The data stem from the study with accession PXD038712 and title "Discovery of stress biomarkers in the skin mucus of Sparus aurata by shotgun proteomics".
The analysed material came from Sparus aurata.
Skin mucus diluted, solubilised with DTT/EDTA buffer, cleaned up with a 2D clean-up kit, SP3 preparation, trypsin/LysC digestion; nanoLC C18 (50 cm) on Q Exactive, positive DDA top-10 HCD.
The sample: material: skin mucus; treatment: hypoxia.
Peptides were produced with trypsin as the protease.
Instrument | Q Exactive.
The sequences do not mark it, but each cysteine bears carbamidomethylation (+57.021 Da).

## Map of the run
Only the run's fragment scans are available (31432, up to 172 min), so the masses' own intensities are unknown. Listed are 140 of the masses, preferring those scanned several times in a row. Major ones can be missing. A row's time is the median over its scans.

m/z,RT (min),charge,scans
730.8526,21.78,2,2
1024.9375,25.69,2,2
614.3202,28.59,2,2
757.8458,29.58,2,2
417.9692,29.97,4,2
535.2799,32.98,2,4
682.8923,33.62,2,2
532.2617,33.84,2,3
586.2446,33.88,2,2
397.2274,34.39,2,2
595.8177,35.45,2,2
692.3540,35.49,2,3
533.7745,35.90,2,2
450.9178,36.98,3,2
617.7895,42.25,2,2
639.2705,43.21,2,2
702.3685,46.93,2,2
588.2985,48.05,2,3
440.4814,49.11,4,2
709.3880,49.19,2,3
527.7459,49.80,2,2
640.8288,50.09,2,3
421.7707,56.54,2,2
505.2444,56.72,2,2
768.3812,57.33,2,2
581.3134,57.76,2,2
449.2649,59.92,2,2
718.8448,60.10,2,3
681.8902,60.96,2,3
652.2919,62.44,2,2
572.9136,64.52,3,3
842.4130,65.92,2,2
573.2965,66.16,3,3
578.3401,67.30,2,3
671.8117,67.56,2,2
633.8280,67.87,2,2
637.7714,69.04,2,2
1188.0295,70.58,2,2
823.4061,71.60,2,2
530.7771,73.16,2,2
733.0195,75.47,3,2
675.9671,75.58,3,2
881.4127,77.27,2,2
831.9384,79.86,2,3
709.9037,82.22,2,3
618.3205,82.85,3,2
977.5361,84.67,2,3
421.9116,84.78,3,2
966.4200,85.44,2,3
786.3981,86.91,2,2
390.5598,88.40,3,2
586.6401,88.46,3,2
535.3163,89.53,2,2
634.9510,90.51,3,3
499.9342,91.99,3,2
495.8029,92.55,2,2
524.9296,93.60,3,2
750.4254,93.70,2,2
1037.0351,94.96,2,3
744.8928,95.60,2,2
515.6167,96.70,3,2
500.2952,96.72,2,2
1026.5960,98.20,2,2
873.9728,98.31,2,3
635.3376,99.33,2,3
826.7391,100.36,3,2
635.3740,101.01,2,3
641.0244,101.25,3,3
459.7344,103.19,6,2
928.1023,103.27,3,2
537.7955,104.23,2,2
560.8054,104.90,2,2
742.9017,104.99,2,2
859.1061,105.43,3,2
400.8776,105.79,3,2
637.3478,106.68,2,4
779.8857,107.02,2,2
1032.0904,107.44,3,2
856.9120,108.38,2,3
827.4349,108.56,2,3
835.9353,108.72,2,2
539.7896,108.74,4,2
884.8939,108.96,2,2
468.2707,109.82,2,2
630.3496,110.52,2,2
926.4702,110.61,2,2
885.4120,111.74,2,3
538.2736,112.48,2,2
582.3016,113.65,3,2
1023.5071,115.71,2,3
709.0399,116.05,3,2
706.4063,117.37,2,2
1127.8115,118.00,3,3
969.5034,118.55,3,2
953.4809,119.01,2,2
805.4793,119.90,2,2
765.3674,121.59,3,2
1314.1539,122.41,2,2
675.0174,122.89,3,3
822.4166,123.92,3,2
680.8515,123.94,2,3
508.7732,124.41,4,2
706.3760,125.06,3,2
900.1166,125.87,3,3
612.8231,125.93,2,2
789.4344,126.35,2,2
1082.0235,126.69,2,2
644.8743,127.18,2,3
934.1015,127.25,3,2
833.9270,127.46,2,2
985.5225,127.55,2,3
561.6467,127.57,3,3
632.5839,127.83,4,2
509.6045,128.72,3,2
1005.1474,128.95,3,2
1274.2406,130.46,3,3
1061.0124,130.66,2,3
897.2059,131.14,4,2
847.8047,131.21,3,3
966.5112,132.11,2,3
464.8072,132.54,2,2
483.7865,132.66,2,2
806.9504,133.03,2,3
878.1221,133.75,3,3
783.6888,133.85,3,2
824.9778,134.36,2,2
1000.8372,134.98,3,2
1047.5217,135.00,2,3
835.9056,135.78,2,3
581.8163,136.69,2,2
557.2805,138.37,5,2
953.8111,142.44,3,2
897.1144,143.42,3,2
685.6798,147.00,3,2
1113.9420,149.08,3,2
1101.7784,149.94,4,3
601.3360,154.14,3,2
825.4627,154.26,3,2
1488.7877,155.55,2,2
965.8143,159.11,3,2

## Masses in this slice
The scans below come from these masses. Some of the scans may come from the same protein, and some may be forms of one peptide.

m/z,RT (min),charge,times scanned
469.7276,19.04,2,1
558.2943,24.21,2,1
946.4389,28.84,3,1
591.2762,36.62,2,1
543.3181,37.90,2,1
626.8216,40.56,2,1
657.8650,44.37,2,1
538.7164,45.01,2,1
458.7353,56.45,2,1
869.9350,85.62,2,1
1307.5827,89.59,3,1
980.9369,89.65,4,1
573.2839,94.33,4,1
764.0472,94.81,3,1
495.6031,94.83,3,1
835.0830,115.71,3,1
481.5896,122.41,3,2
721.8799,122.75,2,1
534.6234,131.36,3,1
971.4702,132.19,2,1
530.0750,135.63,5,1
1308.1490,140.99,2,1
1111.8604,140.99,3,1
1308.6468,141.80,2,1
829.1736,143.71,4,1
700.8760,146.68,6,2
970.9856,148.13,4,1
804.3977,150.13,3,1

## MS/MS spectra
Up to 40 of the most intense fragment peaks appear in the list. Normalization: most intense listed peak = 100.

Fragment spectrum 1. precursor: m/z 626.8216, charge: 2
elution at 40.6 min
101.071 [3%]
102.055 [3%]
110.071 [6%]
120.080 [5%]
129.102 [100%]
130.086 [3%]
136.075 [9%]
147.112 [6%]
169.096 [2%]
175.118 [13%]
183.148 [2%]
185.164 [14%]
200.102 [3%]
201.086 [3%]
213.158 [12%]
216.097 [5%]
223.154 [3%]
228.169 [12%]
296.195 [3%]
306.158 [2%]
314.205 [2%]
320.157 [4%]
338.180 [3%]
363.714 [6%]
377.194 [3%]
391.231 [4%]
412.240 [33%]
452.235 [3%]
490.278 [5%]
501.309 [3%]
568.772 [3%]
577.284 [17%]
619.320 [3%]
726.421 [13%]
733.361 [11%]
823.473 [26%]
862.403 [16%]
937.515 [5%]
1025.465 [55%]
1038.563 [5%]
Suggested sequence: VKYENELAMR (high, 99%)
Fragment assignments:
m/z 175.118: y1
m/z 306.158: y2
m/z 377.194: y3
m/z 490.278: y4
m/z 619.320: y5
m/z 733.361: y6
m/z 862.403: y7
m/z 1025.465: y8
m/z 577.284: y9++
m/z 228.169: b2
m/z 391.231: b3
m/z 568.772: y9-NH3++
m/z 102.055: immonium E
m/z 136.075: immonium Y
Probably mixed in: VLTNPPQGAVVR (2+, m/z 625.86): b2 213.158, b3 314.205, y5 501.309, y7 726.421, y8 823.473, y9 937.515, y10 1038.563

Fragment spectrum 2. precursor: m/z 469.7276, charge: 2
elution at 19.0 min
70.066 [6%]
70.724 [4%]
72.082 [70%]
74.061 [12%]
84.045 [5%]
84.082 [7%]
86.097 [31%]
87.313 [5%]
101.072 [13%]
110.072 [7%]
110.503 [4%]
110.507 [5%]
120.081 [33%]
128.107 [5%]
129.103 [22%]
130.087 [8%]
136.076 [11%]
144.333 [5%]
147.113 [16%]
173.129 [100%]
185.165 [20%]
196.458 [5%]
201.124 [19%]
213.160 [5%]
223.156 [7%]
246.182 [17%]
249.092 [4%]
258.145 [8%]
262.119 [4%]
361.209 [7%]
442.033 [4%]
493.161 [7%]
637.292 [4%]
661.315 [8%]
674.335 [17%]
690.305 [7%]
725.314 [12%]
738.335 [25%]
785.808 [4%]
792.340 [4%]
Suggested sequence: TVTM[+15.9949]EDVK (high, 99%)
Fragment assignments:
m/z 147.113: y1
m/z 246.182: y2
m/z 361.209: y3
m/z 637.292: y5
m/z 738.335: y6
m/z 201.124: b2
m/z 792.340: b7
m/z 129.103: y1-H2O
m/z 130.087: y1-NH3
m/z 674.335: y6-CH4SO
m/z 74.061: a1
m/z 173.129: a2
m/z 249.092: internal TM[+15.9949]
m/z 493.161: internal TM[+15.9949]ED
m/z 72.082: immonium V
m/z 84.045: immonium E-H2O
m/z 84.082: immonium K-NH3

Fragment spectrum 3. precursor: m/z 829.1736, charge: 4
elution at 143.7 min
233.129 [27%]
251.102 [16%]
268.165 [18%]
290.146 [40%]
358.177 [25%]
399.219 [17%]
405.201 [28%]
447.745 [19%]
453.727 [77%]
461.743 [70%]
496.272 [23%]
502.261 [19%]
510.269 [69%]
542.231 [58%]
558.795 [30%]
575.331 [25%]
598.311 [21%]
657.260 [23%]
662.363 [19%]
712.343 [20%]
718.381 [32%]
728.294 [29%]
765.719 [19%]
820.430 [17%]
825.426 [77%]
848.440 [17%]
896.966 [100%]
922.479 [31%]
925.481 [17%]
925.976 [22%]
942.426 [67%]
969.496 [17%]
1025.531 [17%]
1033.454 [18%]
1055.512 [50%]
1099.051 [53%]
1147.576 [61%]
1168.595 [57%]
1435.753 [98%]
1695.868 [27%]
Suggested sequence: YSPLHNLPPPPYSGPPYPAVLLLTADHDDR picked at isotope +1 (high, 99%)
Fragment assignments:
m/z 290.146: y2
m/z 542.231: y4
m/z 657.260: y5
m/z 728.294: y6
m/z 942.426: y8
m/z 1055.512: y9
m/z 1168.595: y10
m/z 1435.753: y13
m/z 718.381: y13++
m/z 1695.868: y15
m/z 848.440: y15++
m/z 896.966: y16++
m/z 598.311: y16+++
m/z 925.481: y17++
m/z 1099.051: y20++
m/z 1147.576: y21++
m/z 251.102: b2
m/z 712.343: b6
m/z 825.426: b7
m/z 922.479: b8
m/z 461.743: b8++
m/z 510.269: b9++
m/z 558.795: b10++
m/z 268.165: internal PAV
m/z 358.177: internal PPY
m/z 575.331: internal PLHNL
m/z 925.976: y17++ M+1

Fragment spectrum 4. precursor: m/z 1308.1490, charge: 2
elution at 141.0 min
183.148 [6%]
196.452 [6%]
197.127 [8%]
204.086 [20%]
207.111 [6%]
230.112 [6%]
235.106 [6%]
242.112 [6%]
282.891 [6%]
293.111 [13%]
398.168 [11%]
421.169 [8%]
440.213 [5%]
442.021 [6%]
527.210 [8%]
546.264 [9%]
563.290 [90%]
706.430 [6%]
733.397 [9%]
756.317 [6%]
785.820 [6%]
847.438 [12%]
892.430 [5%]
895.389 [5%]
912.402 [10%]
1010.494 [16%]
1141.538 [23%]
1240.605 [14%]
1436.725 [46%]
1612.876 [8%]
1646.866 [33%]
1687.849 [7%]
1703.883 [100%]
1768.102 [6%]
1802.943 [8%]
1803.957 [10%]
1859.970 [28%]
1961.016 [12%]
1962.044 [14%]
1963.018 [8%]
Suggested sequence: AYYEQTGVGPLPVVMYNGIPYQR (high, 99%)
Fragment assignments:
m/z 563.290: y4
m/z 733.397: y6
m/z 847.438: y7
m/z 1010.494: y8
m/z 1141.538: y9
m/z 1240.605: y10
m/z 1436.725: y12
m/z 1646.866: y14
m/z 1703.883: y15
m/z 1802.943: y16
m/z 1859.970: y17
m/z 1961.016: y18
m/z 235.106: b2
m/z 398.168: b3
m/z 527.210: b4
m/z 756.317: b6
m/z 912.402: b8
m/z 546.264: y4-NH3
m/z 207.111: a2
m/z 197.127: internal PV
m/z 230.112: internal QT
m/z 293.111: internal YE
m/z 421.169: internal YEQ
m/z 1803.957: y16 M+1

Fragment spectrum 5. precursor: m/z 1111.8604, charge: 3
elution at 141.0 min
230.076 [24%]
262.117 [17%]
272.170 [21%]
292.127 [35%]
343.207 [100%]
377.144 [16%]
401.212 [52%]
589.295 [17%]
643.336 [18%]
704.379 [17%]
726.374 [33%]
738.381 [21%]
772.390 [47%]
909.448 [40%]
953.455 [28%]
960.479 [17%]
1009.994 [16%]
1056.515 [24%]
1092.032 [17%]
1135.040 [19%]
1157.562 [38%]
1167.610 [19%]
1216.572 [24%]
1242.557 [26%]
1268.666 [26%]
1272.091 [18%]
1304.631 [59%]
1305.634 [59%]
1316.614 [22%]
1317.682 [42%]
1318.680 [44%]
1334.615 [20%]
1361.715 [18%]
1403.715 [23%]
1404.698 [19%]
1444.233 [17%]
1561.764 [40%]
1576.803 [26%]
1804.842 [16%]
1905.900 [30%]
Suggested sequence: LVDNFNAQYSYITNEGTVFTFHSNLDAPR (high, 99%)
Fragment assignments:
m/z 272.170: y2
m/z 343.207: y3
m/z 772.390: y7
m/z 909.448: y8
m/z 1056.515: y9
m/z 1157.562: y10
m/z 1304.631: y11
m/z 1561.764: y14
m/z 1804.842: y16
m/z 1905.900: y17
m/z 953.455: y17++
m/z 1009.994: y18++
m/z 1135.040: y20++
m/z 1216.572: y21++
m/z 589.295: b5
m/z 1272.091: y22-NH3++
m/z 230.076: internal DN
m/z 262.117: internal NF
m/z 292.127: internal QY
m/z 377.144: internal DNF
m/z 1305.634: y11 M+1

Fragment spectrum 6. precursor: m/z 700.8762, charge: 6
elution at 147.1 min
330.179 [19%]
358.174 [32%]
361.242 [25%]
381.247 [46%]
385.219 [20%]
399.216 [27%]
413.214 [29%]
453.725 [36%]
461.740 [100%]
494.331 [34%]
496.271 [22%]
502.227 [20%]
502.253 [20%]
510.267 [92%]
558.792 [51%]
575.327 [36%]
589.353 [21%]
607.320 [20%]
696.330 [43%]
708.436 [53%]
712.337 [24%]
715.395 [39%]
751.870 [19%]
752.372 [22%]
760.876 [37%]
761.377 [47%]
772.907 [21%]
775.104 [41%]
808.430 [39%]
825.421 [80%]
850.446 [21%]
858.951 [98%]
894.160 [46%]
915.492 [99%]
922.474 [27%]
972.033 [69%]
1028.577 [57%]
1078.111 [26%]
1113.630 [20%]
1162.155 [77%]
Suggested sequence: YSPLHNLPPPPYSGPPYPAVLLLTADHDDRVVPLHTLK (high, 99%)
Fragment assignments:
m/z 361.242: y3
m/z 708.436: y6
m/z 589.353: y10++
m/z 715.395: y12++
m/z 772.907: y13++
m/z 808.430: y14++
m/z 858.951: y15++
m/z 915.492: y16++
m/z 972.033: y17++
m/z 1028.577: y18++
m/z 1078.111: y19++
m/z 1113.630: y20++
m/z 1162.155: y21++
m/z 775.104: y21+++
m/z 894.160: y24+++
m/z 712.337: b6
m/z 825.421: b7
m/z 413.214: b7++
m/z 922.474: b8
m/z 461.740: b8++
m/z 510.267: b9++
m/z 558.792: b10++
m/z 607.320: b11++
m/z 760.876: b14++
m/z 751.870: b14-H2O++
m/z 358.174: internal PPY
m/z 381.247: internal PAVL
m/z 494.331: internal PAVLL
m/z 502.227: internal PPYSG
m/z 575.327: internal PLHNL
m/z 752.372: b14-H2O++ M+1
m/z 761.377: b14++ M+1

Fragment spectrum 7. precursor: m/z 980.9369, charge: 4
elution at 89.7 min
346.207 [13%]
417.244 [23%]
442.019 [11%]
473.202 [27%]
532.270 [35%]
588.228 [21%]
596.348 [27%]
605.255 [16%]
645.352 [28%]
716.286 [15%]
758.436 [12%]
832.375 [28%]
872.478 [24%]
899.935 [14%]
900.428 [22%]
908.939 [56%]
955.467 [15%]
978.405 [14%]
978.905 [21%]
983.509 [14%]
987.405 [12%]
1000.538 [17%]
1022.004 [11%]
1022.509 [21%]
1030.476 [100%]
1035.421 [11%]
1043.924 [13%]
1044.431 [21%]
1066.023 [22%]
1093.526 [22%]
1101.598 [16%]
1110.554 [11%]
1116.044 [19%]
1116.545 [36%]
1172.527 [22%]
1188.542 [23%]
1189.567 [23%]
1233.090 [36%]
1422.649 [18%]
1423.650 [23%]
Suggested sequence: SPPTTQTQEQKDDDDEGTMPPYDDQTQNLIDAAQK (fairly high, 90%)
Fragment assignments:
m/z 346.207: y3
m/z 417.244: y4
m/z 532.270: y5
m/z 645.352: y6
m/z 758.436: y7
m/z 872.478: y8
m/z 1000.538: y9
m/z 1101.598: y10
m/z 908.939: y16++
m/z 987.405: b18++
m/z 983.509: y9-NH3
m/z 899.935: y16-H2O++
m/z 900.428: y16-NH3++
m/z 978.405: b18-H2O++
m/z 978.905: b18-NH3++
m/z 1043.924: b19-H2O++
m/z 1044.431: b19-NH3++
m/z 473.202: internal PPYD
m/z 588.228: internal PPYDD
m/z 716.286: internal PPYDDQ

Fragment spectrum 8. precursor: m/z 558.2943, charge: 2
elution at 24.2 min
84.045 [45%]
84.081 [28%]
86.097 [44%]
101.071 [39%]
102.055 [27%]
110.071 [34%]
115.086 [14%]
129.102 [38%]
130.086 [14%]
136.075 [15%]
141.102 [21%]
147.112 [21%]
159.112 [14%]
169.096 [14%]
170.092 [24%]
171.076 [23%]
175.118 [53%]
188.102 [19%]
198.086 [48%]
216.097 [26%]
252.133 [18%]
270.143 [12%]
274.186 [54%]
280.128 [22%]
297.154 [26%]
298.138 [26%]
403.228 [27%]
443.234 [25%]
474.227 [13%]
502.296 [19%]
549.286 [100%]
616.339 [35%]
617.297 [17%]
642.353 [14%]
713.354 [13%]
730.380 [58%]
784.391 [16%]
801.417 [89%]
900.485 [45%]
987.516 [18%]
Suggested sequence: QSVANNVEVR (high, 99%)
Fragment assignments:
m/z 175.118: y1
m/z 274.186: y2
m/z 403.228: y3
m/z 502.296: y4
m/z 616.339: y5
m/z 730.380: y6
m/z 801.417: y7
m/z 900.485: y8
m/z 987.516: y9
m/z 216.097: b2
m/z 713.354: b7
m/z 784.391: y7-NH3
m/z 198.086: b2-H2O
m/z 297.154: b3-H2O
m/z 298.138: b3-NH3
m/z 101.071: a1
m/z 188.102: a2
m/z 549.286: parent-H2O++
m/z 84.045: immonium E-H2O
m/z 102.055: immonium E

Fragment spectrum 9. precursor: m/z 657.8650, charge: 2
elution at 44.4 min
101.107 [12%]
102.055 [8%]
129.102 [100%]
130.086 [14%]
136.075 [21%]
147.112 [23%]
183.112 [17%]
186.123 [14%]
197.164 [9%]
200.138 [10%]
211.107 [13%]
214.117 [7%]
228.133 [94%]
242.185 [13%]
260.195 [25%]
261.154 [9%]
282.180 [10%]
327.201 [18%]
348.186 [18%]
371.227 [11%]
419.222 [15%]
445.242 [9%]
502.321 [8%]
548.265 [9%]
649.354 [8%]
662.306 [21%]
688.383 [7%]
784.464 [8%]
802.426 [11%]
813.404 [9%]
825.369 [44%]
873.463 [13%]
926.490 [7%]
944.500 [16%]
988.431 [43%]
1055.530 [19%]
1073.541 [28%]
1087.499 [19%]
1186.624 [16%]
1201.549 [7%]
Suggested sequence: KLEAANGELELK (high, 99%)
Fragment assignments:
m/z 147.112: y1
m/z 260.195: y2
m/z 502.321: y4
m/z 688.383: y6
m/z 802.426: y7
m/z 873.463: y8
m/z 944.500: y9
m/z 1073.541: y10
m/z 1186.624: y11
m/z 242.185: b2
m/z 371.227: b3
m/z 813.404: b8
m/z 926.490: b9
m/z 1055.530: b10
m/z 129.102: y1-H2O
m/z 130.086: y1-NH3
m/z 101.107: a1
m/z 649.354: parent-NH3++
m/z 102.055: immonium E
Probably mixed in: INVYYNEASGGK (2+, m/z 657.82): b2 228.133, y3 261.154, b3 327.201, y4 348.186, y5 419.222, y6 548.265, y7 662.306, y8 825.369, y9 988.431, y10 1087.499, y11 1201.549

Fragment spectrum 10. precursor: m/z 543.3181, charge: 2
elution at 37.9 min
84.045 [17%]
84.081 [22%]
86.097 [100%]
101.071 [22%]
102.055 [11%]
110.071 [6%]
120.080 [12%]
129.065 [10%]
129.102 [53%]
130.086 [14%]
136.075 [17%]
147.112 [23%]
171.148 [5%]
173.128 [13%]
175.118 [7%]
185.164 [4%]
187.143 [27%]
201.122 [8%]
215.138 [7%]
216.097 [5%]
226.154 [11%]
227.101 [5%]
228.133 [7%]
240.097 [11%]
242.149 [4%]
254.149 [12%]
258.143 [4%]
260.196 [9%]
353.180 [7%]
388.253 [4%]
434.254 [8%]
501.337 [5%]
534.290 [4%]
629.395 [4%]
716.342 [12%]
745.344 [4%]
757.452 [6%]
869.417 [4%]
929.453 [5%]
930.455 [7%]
Suggested sequence: LSQQQLQIK (high, 99%)
Fragment assignments:
m/z 147.112: y1
m/z 260.196: y2
m/z 388.253: y3
m/z 501.337: y4
m/z 629.395: y5
m/z 757.452: y6
m/z 201.122: b2
m/z 129.102: y1-H2O
m/z 130.086: y1-NH3
m/z 173.128: a2
m/z 84.045: immonium Q-NH3
m/z 84.081: immonium K-NH3
m/z 86.097: immonium L/I
m/z 101.071: immonium Q

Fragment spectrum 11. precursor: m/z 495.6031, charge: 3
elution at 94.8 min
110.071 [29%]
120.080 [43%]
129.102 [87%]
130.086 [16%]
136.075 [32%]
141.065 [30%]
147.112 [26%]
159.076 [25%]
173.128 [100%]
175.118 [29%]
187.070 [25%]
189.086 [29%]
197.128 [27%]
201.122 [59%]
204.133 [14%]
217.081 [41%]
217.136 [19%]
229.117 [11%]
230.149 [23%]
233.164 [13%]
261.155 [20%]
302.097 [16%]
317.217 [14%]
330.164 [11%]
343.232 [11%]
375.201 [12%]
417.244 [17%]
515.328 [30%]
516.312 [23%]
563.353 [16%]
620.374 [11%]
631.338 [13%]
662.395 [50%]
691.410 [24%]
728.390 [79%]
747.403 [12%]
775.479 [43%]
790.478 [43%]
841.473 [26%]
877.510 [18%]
Suggested sequence: ADDLTKLPDVLER (high, 99%)
Fragment assignments:
m/z 175.118: y1
m/z 417.244: y3
m/z 516.312: y4
m/z 631.338: y5
m/z 728.390: y6
m/z 841.473: y7
m/z 187.070: b2
m/z 302.097: b3
m/z 159.076: a2
m/z 330.164: internal DLT
m/z 343.232: internal LTK
Probably mixed in: LSNIFVIGK (2+, m/z 495.80): y1 147.112, b2 201.122, y2 204.133, y3 317.217, y5 563.353, y7 790.478, y8 877.510

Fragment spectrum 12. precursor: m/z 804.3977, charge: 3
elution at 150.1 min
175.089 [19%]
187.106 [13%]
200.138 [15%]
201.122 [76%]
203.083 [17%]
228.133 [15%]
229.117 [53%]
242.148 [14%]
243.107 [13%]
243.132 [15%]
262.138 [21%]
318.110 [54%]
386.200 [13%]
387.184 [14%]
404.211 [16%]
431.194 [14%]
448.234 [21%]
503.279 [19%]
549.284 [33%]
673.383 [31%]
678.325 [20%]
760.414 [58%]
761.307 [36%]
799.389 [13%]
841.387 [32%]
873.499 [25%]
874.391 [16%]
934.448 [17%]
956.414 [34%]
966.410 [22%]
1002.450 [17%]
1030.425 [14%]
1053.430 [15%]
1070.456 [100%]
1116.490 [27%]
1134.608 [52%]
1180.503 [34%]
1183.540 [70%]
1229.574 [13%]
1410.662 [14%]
Suggested sequence: DVDEGHLEAVDLALELEDLMGK (low, 60%)
Fragment assignments:
m/z 934.448: y8
m/z 966.410: b9
m/z 1180.503: b11
m/z 187.106: a2
Probably mixed in: MADLSQDLQNLLNDYETSVDK (3+, m/z 804.71): b2 203.083, y2 262.138, b3 318.110, b4 431.194, y5 549.284, y6 678.325, b9 1002.450, y10 1183.540

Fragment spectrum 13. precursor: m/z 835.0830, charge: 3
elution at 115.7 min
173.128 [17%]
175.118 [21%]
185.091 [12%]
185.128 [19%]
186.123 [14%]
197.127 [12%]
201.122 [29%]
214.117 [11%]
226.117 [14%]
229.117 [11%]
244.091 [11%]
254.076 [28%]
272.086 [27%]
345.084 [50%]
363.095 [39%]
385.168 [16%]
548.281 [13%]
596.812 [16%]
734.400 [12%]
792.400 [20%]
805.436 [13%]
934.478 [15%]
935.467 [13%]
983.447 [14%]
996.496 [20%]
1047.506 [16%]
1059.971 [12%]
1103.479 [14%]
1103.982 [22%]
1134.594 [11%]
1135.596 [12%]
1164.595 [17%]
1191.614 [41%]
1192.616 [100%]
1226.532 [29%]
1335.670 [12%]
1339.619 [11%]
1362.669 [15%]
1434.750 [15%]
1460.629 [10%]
Suggested sequence: RFPYVEVSSVLGADSSYDNNRK (low, 60%)
Fragment assignments:
m/z 983.447: y8
m/z 1226.532: y11
m/z 1339.619: y12
m/z 792.400: b6
m/z 1164.595: b10

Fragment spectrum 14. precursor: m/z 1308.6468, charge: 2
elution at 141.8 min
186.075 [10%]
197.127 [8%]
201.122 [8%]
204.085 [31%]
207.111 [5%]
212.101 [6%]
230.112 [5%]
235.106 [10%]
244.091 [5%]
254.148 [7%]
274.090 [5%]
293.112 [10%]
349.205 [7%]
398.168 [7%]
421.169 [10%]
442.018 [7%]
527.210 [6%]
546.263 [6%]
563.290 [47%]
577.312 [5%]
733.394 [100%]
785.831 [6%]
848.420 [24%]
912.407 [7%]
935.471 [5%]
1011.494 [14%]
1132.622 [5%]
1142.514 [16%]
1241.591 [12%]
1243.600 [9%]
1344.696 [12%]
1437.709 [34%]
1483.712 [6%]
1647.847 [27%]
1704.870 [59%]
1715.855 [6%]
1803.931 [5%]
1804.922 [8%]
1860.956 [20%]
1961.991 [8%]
Compared with scan 4, this peptide measures about 1.00 Da heavier. Shared peaks include that scan's b2, b3, b4, b8, y4 and y6. Moved by the same mass: that scan's y7 to 848.420, y9 to 1142.514, y10 to 1241.591, y12 to 1437.709, y14 to 1647.847.
Suggested sequence: AYYEQTGVGPLPVVMYN[+0.9840]GIPYQR (high, 99%)
Fragment assignments:
m/z 563.290: y4
m/z 733.394: y6
m/z 848.420: y7
m/z 1142.514: y9
m/z 1241.591: y10
m/z 1437.709: y12
m/z 1647.847: y14
m/z 1704.870: y15
m/z 1803.931: y16
m/z 1860.956: y17
m/z 1961.991: y18
m/z 235.106: b2
m/z 398.168: b3
m/z 527.210: b4
m/z 912.407: b8
m/z 546.263: y4-NH3
m/z 207.111: a2
m/z 197.127: internal PV
m/z 212.101: internal QT-H2O
m/z 230.112: internal QT
m/z 254.148: internal VGP
m/z 293.112: internal YE
m/z 421.169: internal YEQ
m/z 1804.922: y16 M+1

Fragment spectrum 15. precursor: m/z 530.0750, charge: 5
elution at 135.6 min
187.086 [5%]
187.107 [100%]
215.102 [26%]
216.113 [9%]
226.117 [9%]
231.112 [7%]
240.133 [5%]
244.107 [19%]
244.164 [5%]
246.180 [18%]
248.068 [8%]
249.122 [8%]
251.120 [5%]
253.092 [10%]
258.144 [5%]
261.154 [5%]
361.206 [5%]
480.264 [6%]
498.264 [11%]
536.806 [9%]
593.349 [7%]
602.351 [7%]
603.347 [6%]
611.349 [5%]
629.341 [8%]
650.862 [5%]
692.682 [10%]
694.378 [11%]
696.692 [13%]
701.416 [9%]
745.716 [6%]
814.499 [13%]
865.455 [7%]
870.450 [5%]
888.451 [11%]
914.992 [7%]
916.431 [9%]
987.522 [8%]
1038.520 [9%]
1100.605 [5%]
Suggested sequence: DVLGSVSCVNQHHLLVNYLHDVK (high, 99%)
Fragment assignments:
m/z 246.180: y2
m/z 361.206: y3
m/z 498.264: y4
m/z 611.349: y5
m/z 888.451: y7
m/z 987.522: y8
m/z 1100.605: y9
m/z 865.455: y14++
m/z 914.992: y15++
m/z 1038.520: y17++
m/z 692.682: y17+++
m/z 215.102: b2
m/z 870.450: y7-H2O
m/z 187.107: a2
m/z 240.133: internal LGS-H2O
m/z 248.068: internal SC
m/z 253.092: internal HD
m/z 258.144: internal LGS

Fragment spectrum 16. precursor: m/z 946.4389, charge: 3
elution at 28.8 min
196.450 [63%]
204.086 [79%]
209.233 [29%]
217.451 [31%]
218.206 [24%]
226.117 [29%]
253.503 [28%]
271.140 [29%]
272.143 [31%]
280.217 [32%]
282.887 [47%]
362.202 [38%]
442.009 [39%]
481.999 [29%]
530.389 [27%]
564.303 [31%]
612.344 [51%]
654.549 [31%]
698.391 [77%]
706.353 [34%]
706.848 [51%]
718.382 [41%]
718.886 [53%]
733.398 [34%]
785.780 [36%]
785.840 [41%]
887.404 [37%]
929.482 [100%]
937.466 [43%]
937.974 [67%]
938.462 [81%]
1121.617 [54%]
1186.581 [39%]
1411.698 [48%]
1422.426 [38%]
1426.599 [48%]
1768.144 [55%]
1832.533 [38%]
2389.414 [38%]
Suggested sequence: AAQQQENYNHNQPQEQPGYHIQSK (fairly high, 90%)
Fragment assignments:
m/z 362.202: y3
m/z 612.344: y5
m/z 929.482: y8
m/z 1186.581: y10
m/z 1411.698: y12
m/z 706.353: y12++
m/z 271.140: b3
m/z 1426.599: b12
m/z 887.404: y15-NH3++

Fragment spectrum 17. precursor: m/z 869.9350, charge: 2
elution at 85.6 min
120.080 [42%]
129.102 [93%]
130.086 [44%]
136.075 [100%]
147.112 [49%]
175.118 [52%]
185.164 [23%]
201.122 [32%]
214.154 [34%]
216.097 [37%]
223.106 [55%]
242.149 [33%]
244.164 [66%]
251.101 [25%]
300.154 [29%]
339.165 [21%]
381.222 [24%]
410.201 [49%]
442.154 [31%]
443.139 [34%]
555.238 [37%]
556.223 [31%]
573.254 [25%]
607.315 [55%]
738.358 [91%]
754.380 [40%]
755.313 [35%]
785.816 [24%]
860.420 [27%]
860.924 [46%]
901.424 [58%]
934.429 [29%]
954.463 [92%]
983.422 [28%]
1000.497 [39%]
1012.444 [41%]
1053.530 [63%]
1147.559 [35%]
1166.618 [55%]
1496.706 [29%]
Suggested sequence: QSEDILVAEFPEHPK (high, 99%)
Fragment assignments:
m/z 147.112: y1
m/z 244.164: y2
m/z 381.222: y3
m/z 607.315: y5
m/z 754.380: y6
m/z 954.463: y8
m/z 1053.530: y9
m/z 1166.618: y10
m/z 216.097: b2
m/z 129.102: y1-H2O
m/z 130.086: y1-NH3
m/z 442.154: b4-H2O
m/z 443.139: b4-NH3
m/z 555.238: b5-H2O
m/z 556.223: b5-NH3
m/z 860.924: parent-H2O++
m/z 300.154: internal VAE
m/z 120.080: immonium F

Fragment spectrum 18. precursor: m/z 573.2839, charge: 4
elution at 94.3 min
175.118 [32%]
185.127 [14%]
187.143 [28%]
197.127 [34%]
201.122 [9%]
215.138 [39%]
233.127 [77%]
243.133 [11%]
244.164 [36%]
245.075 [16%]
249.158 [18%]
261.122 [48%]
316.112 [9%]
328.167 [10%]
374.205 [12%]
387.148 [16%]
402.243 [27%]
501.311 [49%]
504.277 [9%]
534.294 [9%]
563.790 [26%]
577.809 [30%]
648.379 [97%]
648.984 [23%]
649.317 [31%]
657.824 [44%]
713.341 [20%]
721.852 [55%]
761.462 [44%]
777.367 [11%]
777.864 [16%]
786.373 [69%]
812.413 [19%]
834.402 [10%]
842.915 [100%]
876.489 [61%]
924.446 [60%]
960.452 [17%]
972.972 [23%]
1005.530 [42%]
Suggested sequence: LTMPYLEQCSVRPQFHQR (high, 99%)
Fragment assignments:
m/z 175.118: y1
m/z 812.413: y6
m/z 534.294: y8++
m/z 577.809: y9++
m/z 657.824: y10++
m/z 721.852: y11++
m/z 786.373: y12++
m/z 842.915: y13++
m/z 924.446: y14++
m/z 972.972: y15++
m/z 648.984: y15+++
m/z 215.138: b2
m/z 713.341: y11-NH3++
m/z 777.367: y12-H2O++
m/z 777.864: y12-NH3++
m/z 834.402: y13-NH3++
m/z 197.127: b2-H2O
m/z 328.167: b3-H2O
m/z 187.143: a2
m/z 233.127: internal PY-CO
m/z 243.133: internal LE
m/z 261.122: internal PY
m/z 374.205: internal PYL
m/z 649.317: y15+++ M+1

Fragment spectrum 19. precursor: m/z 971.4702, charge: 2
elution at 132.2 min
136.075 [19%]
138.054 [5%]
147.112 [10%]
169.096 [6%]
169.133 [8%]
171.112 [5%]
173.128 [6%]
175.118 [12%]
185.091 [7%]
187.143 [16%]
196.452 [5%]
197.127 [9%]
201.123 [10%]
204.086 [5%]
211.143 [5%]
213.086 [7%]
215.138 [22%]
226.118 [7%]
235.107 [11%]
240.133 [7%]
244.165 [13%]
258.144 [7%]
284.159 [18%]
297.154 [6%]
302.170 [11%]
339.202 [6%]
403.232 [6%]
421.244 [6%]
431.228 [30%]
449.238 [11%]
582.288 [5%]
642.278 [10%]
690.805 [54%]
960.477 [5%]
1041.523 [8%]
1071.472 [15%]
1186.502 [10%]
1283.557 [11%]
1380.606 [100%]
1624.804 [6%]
Suggested sequence: TISFIPPDGESELMSYR (high, 99%)
Fragment assignments:
m/z 175.118: y1
m/z 1071.472: y9
m/z 1186.502: y10
m/z 1283.557: y11
m/z 642.278: y11++
m/z 1380.606: y12
m/z 690.805: y12++
m/z 215.138: b2
m/z 302.170: b3
m/z 449.238: b4
m/z 197.127: b2-H2O
m/z 284.159: b3-H2O
m/z 431.228: b4-H2O
m/z 187.143: a2
m/z 421.244: a4
m/z 173.128: internal IS-CO
m/z 185.091: internal PD-CO
m/z 201.123: internal IS
m/z 211.143: internal IP
m/z 213.086: internal PD
m/z 235.107: internal SF
m/z 136.075: immonium Y

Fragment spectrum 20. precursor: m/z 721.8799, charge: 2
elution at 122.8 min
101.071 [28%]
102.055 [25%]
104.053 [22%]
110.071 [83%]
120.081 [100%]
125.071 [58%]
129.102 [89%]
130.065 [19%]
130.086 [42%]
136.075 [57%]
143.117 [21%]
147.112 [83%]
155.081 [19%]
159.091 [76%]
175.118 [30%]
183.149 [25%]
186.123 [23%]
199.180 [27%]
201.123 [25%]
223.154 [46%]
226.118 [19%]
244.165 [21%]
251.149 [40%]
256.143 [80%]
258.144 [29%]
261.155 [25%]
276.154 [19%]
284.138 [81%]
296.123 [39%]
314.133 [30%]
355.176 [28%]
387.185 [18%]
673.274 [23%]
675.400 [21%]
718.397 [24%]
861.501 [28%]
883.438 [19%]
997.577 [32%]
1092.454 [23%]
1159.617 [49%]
Suggested sequence: PWAQEISLLEEK (fairly high, 90%)
Fragment assignments:
m/z 147.112: y1
m/z 276.154: y2
m/z 718.397: y6
m/z 1159.617: y10
m/z 284.138: b2
m/z 355.176: b3
m/z 129.102: y1-H2O
m/z 130.086: y1-NH3
m/z 258.144: y2-H2O
m/z 387.185: y3-H2O
m/z 256.143: a2
m/z 101.071: immonium Q
m/z 102.055: immonium E
m/z 159.091: immonium W
Probably mixed in: REEEEFNTGPLSVLTQSVK (3+, m/z 721.70): b5 673.274, y6 675.400, y8 861.501, b9 1092.454

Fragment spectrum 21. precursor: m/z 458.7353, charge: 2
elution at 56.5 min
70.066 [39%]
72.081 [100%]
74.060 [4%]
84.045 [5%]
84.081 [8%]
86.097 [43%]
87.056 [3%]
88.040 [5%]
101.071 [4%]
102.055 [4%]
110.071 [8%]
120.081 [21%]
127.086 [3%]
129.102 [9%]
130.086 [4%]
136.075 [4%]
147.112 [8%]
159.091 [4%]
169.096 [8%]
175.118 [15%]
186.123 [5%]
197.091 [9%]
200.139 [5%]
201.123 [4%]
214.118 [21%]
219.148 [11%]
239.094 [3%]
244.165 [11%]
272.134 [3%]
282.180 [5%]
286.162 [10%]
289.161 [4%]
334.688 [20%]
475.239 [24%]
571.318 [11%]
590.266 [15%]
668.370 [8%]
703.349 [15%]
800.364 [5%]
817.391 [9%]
Suggested sequence: VNLDWNR (high, 99%)
Fragment assignments:
m/z 175.118: y1
m/z 289.161: y2
m/z 475.239: y3
m/z 590.266: y4
m/z 703.349: y5
m/z 817.391: y6
m/z 214.118: b2
m/z 272.134: y2-NH3
m/z 800.364: y6-NH3
m/z 197.091: b2-NH3
m/z 186.123: a2
m/z 72.081: immonium V
m/z 86.097: immonium L/I
m/z 87.056: immonium N
m/z 88.040: immonium D
m/z 159.091: immonium W

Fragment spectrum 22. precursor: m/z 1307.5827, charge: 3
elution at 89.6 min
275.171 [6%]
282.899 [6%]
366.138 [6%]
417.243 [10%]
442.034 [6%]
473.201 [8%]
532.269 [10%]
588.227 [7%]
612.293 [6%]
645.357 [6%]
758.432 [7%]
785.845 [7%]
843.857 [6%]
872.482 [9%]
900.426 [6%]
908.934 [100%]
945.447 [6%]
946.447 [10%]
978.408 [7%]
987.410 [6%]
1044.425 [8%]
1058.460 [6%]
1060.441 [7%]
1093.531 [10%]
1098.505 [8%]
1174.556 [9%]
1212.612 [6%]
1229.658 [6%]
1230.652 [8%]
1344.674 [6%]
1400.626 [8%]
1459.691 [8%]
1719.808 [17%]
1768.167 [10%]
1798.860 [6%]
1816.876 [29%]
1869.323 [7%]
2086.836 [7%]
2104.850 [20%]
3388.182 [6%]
The same neutral mass as scan 7, in a different charge state and at about the same time. The peaks in common include scan 7's b18++, y4, y5, y6, y7, y8 and y16++.
Suggested sequence: SPPTTQTQEQKDDDDEGTMPPYDDQTQNLIDAAQK (fairly high, 90%)
Fragment assignments:
m/z 275.171: y2
m/z 417.243: y4
m/z 532.269: y5
m/z 645.357: y6
m/z 758.432: y7
m/z 872.482: y8
m/z 1229.658: y11
m/z 1344.674: y12
m/z 1459.691: y13
m/z 1719.808: y15
m/z 1816.876: y16
m/z 908.934: y16++
m/z 612.293: b6
m/z 1098.505: b10
m/z 843.857: b15++
m/z 987.410: b18++
m/z 2104.850: b19
m/z 1212.612: y11-NH3
m/z 1798.860: y16-H2O
m/z 900.426: y16-NH3++
m/z 978.408: b18-H2O++
m/z 2086.836: b19-H2O
m/z 1044.425: b19-NH3++
m/z 473.201: internal PPYD
m/z 588.227: internal PPYDD
m/z 1230.652: y11 M+1

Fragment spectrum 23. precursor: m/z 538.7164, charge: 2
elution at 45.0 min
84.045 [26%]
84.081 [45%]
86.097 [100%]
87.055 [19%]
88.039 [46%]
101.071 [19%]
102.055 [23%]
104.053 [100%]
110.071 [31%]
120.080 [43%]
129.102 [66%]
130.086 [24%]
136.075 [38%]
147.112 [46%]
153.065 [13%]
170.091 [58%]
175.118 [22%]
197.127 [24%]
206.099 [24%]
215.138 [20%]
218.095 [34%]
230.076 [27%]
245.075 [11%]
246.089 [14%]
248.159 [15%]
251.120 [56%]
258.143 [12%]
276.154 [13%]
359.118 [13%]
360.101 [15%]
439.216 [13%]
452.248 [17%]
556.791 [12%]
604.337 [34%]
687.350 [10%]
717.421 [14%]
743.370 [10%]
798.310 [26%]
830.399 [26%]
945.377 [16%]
Suggested sequence: MFDEDYEK (high, 99%)
Fragment assignments:
m/z 147.112: y1
m/z 276.154: y2
m/z 439.216: y3
m/z 798.310: y6
m/z 945.377: y7
m/z 129.102: y1-H2O
m/z 130.086: y1-NH3
m/z 258.143: y2-H2O
m/z 251.120: a2
m/z 360.101: internal DED
m/z 84.045: immonium E-H2O
m/z 84.081: immonium K-NH3
m/z 88.039: immonium D
m/z 102.055: immonium E
m/z 104.053: immonium M
m/z 120.080: immonium F
m/z 136.075: immonium Y

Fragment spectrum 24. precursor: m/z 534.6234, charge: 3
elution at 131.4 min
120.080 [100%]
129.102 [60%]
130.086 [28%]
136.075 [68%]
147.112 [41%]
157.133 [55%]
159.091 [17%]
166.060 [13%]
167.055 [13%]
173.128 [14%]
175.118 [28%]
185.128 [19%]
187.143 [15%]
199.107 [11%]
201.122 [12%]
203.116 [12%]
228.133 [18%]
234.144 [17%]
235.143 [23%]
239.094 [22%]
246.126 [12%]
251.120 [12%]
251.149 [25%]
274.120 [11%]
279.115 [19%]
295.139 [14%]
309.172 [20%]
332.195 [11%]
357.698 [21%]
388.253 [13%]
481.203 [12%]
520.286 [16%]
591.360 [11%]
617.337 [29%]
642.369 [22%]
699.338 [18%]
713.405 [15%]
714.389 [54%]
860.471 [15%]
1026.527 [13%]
Suggested sequence: AIFMIPTNPPPTFR (high, 99%)
Fragment assignments:
m/z 175.118: y1
m/z 520.286: y4
m/z 617.337: y5
m/z 309.172: y5++
m/z 714.389: y6
m/z 357.698: y6++
m/z 1026.527: y9
m/z 185.128: b2
m/z 332.195: b3
m/z 203.116: y3-H2O++
m/z 157.133: a2
m/z 120.080: immonium F

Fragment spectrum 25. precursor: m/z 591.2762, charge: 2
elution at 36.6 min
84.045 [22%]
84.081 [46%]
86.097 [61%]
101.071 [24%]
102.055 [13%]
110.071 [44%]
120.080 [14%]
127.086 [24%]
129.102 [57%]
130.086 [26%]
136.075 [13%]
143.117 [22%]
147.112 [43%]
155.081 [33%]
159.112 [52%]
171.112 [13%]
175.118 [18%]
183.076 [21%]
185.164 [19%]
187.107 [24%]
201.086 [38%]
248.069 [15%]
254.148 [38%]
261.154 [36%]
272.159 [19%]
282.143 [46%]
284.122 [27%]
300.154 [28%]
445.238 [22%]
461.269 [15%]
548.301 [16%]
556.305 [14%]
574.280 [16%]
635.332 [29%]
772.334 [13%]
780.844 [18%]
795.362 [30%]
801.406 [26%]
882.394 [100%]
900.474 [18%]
Suggested sequence: [+42.0106]-ASVSCSSSLNK (high, 99%)
Fragment assignments:
m/z 147.112: y1
m/z 261.154: y2
m/z 461.269: y4
m/z 548.301: y5
m/z 635.332: y6
m/z 795.362: y7
m/z 882.394: y8
m/z 201.086: b2
m/z 300.154: b3
m/z 129.102: y1-H2O
m/z 130.086: y1-NH3
m/z 183.076: b2-H2O
m/z 282.143: b3-H2O
m/z 272.159: a3
m/z 159.112: internal SV-CO
m/z 187.107: internal SV
m/z 248.069: internal SC
m/z 84.081: immonium K-NH3
m/z 86.097: immonium L/I

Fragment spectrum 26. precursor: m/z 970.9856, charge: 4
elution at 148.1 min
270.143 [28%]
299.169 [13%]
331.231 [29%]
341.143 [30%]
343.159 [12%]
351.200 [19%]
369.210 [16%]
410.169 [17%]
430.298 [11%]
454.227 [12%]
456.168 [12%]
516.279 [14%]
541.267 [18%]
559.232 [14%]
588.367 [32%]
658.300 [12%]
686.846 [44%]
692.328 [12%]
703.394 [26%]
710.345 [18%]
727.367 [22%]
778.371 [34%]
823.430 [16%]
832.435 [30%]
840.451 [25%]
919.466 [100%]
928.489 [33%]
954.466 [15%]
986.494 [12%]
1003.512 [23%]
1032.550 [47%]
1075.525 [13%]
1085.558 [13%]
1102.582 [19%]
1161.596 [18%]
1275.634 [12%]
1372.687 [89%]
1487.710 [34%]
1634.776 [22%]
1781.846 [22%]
Suggested sequence: GLQNQSVLYVQDSLDAPATVFFDPNELSEDGTVALK (high, 99%)
Fragment assignments:
m/z 331.231: y3
m/z 430.298: y4
m/z 588.367: y6
m/z 703.394: y7
m/z 832.435: y8
m/z 919.466: y9
m/z 1032.550: y10
m/z 1161.596: y11
m/z 1275.634: y12
m/z 1372.687: y13
m/z 686.846: y13++
m/z 1487.710: y14
m/z 1634.776: y15
m/z 1781.846: y16
m/z 1075.525: y20++
m/z 299.169: b3
m/z 541.267: b5
m/z 727.367: b7
m/z 840.451: b8
m/z 1003.512: b9
m/z 1102.582: b10
m/z 710.345: b7-NH3
m/z 823.430: b8-NH3
m/z 986.494: b9-NH3
m/z 1085.558: b10-NH3
m/z 270.143: internal PAT
m/z 341.143: internal PNE
m/z 343.159: internal VQD
m/z 369.210: internal PATV
m/z 410.169: internal FFD
m/z 454.227: internal PNEL
m/z 456.168: internal DPNE
m/z 516.279: internal PATVF

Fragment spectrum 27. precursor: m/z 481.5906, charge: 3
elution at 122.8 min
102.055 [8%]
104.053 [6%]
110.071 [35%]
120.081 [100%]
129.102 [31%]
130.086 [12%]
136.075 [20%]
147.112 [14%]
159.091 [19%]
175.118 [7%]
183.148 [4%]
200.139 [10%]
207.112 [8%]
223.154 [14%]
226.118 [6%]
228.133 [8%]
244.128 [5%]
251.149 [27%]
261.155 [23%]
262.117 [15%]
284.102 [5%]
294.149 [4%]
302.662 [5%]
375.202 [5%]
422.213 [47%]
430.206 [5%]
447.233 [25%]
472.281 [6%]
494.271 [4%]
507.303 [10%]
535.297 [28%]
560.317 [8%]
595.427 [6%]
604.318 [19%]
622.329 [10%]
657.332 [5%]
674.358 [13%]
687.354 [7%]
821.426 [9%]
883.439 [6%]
Suggested sequence: HLGNLSFNIWNK (high, 99%)
Fragment assignments:
m/z 147.112: y1
m/z 261.155: y2
m/z 447.233: y3
m/z 560.317: y4
m/z 674.358: y5
m/z 821.426: y6
m/z 251.149: b2
m/z 422.213: b4
m/z 535.297: b5
m/z 622.329: b6
m/z 883.439: b8
m/z 129.102: y1-H2O
m/z 130.086: y1-NH3
m/z 244.128: y2-NH3
m/z 430.206: y3-NH3
m/z 657.332: y5-NH3
m/z 604.318: b6-H2O
m/z 302.662: b6-H2O++
m/z 223.154: a2
m/z 507.303: a5
m/z 200.139: internal NL-CO
m/z 228.133: internal NL
m/z 262.117: internal FN
m/z 375.202: internal FNI
m/z 110.071: immonium H
m/z 120.081: immonium F
m/z 159.091: immonium W

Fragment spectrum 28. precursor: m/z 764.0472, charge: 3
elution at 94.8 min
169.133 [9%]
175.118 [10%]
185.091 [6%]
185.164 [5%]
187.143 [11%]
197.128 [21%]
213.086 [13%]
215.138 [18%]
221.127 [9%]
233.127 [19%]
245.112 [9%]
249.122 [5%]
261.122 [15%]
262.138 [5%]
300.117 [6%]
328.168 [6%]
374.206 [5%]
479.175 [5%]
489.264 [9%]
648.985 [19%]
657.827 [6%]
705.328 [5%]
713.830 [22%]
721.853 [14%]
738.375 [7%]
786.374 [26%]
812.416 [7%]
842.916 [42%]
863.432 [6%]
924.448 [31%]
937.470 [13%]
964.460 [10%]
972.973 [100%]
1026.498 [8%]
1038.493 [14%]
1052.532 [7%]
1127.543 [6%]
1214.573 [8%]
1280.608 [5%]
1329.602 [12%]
The same neutral mass as scan 18, in a different charge state and at about the same time. Recurring here: scan 18's y6, y10++, y11++, y12++, y13++, y14++, y15++ and y15+++.
Suggested sequence: LTMPYLEQCSVRPQFHQR (high, 99%)
Fragment assignments:
m/z 175.118: y1
m/z 812.416: y6
m/z 657.827: y10++
m/z 721.853: y11++
m/z 786.374: y12++
m/z 842.916: y13++
m/z 924.448: y14++
m/z 972.973: y15++
m/z 648.985: y15+++
m/z 1038.493: y16++
m/z 215.138: b2
m/z 964.460: y15-NH3++
m/z 197.128: b2-H2O
m/z 328.168: b3-H2O
m/z 187.143: a2
m/z 233.127: internal PY-CO
m/z 261.122: internal PY
m/z 374.206: internal PYL

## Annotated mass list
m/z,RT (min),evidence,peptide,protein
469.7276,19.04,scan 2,TVTM[+15.9949]EDVK,AP1M2
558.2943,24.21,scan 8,QSVANNVEVR,AP1M2
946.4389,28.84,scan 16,AAQQQENYNHNQPQEQPGYHIQSK,STK3
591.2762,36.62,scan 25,[+42.0106]-ASVSCSSSLNK,Glutamine synthetase (A0A671YVC0)
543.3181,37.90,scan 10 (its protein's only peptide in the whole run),LSQQQLQIK,OTUD6B (rests on one peptide)
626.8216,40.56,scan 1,VKYENELAMR,"Keratin, type I cytoskeletal 13-like (A0A671WD04) (or a close relative)"
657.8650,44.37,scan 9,KLEAANGELELK,"Keratin, type I cytoskeletal 13-like (A0A671WD04) (or a close relative)"
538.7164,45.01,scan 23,MFDEDYEK,SULT1C4
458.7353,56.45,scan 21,VNLDWNR,Tripartite motif containing 35-12 (A0A671XGQ8)
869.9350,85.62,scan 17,QSEDILVAEFPEHPK,Prolyl endopeptidase (A0A671VWZ2)
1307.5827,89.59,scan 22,SPPTTQTQEQKDDDDEGTMPPYDDQTQNLIDAAQK,PRKCSH
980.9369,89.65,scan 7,SPPTTQTQEQKDDDDEGTMPPYDDQTQNLIDAAQK,PRKCSH
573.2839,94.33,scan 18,LTMPYLEQCSVRPQFHQR,Prolyl endopeptidase (A0A671VWZ2)
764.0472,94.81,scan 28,LTMPYLEQCSVRPQFHQR,Prolyl endopeptidase (A0A671VWZ2)
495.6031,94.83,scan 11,ADDLTKLPDVLER,Prolyl endopeptidase (A0A671VWZ2)
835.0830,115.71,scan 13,RFPYVEVSSVLGADSSYDNNRK (uncertain),"UGGT1, if the peptide is right"
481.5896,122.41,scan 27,HLGNLSFNIWNK,Tripartite motif containing 35-12 (A0A671XGQ8)
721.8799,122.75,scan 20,PWAQEISLLEEK,-
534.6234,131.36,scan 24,AIFMIPTNPPPTFR,STK3
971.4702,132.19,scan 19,TISFIPPDGESELMSYR,AP1M2
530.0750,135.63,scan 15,DVLGSVSCVNQHHLLVNYLHDVK,Prolyl endopeptidase (A0A671VWZ2)
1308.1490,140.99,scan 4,AYYEQTGVGPLPVVMYNGIPYQR,UGGT1
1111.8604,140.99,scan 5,LVDNFNAQYSYITNEGTVFTFHSNLDAPR,Prolyl endopeptidase (A0A671VWZ2)
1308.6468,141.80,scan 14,AYYEQTGVGPLPVVMYN[+0.9840]GIPYQR,UGGT1
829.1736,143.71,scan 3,YSPLHNLPPPPYSGPPYPAVLLLTADHDDR picked at isotope +1,Prolyl endopeptidase (A0A671VWZ2)
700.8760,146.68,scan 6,YSPLHNLPPPPYSGPPYPAVLLLTADHDDRVVPLHTLK,Prolyl endopeptidase (A0A671VWZ2)
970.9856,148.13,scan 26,GLQNQSVLYVQDSLDAPATVFFDPNELSEDGTVALK,Prolyl endopeptidase (A0A671VWZ2)
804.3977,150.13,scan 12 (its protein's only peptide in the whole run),DVDEGHLEAVDLALELEDLMGK (uncertain),"Keratin, type II cytoskeletal 8 (A0A671WU88) (or a close relative), if the peptide is right (rests on one peptide)"

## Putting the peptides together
- Scans 1 and 9: 2 peptides of Keratin, type I cytoskeletal 13-like (LOC115575999, A0A671WD04). These scans cover residues 94-105 and 161-170 of its 432 residues.
- Scans 2, 8 and 19: 3 peptides of AP-1 complex subunit mu-2 (AP1M2, A0A671YQC3). These scans cover residues 231-238, 253-269 and 305-314 of its 425 residues.
- Scans 3, 5, 6, 11, 15, 17, 18, 26 and 28: 8 peptides of Prolyl endopeptidase (LOC115579481, A0A671VWZ2). These scans cover residues 49-66, 93-128, 158-170, 219-233, 282-310, 336-358 and 614-651 of its 710 residues.
- Scans 16 and 24: 2 peptides of Serine/threonine-protein kinase 3 (STK3, A0A671TVJ7). These scans cover residues 328-341 and 508-531 of its 600 residues.
- Scans 21 and 27: 2 peptides of Tripartite motif containing 35-12 (A0A671XGQ8). These scans cover residues 268-279 and 405-411 of its 462 residues.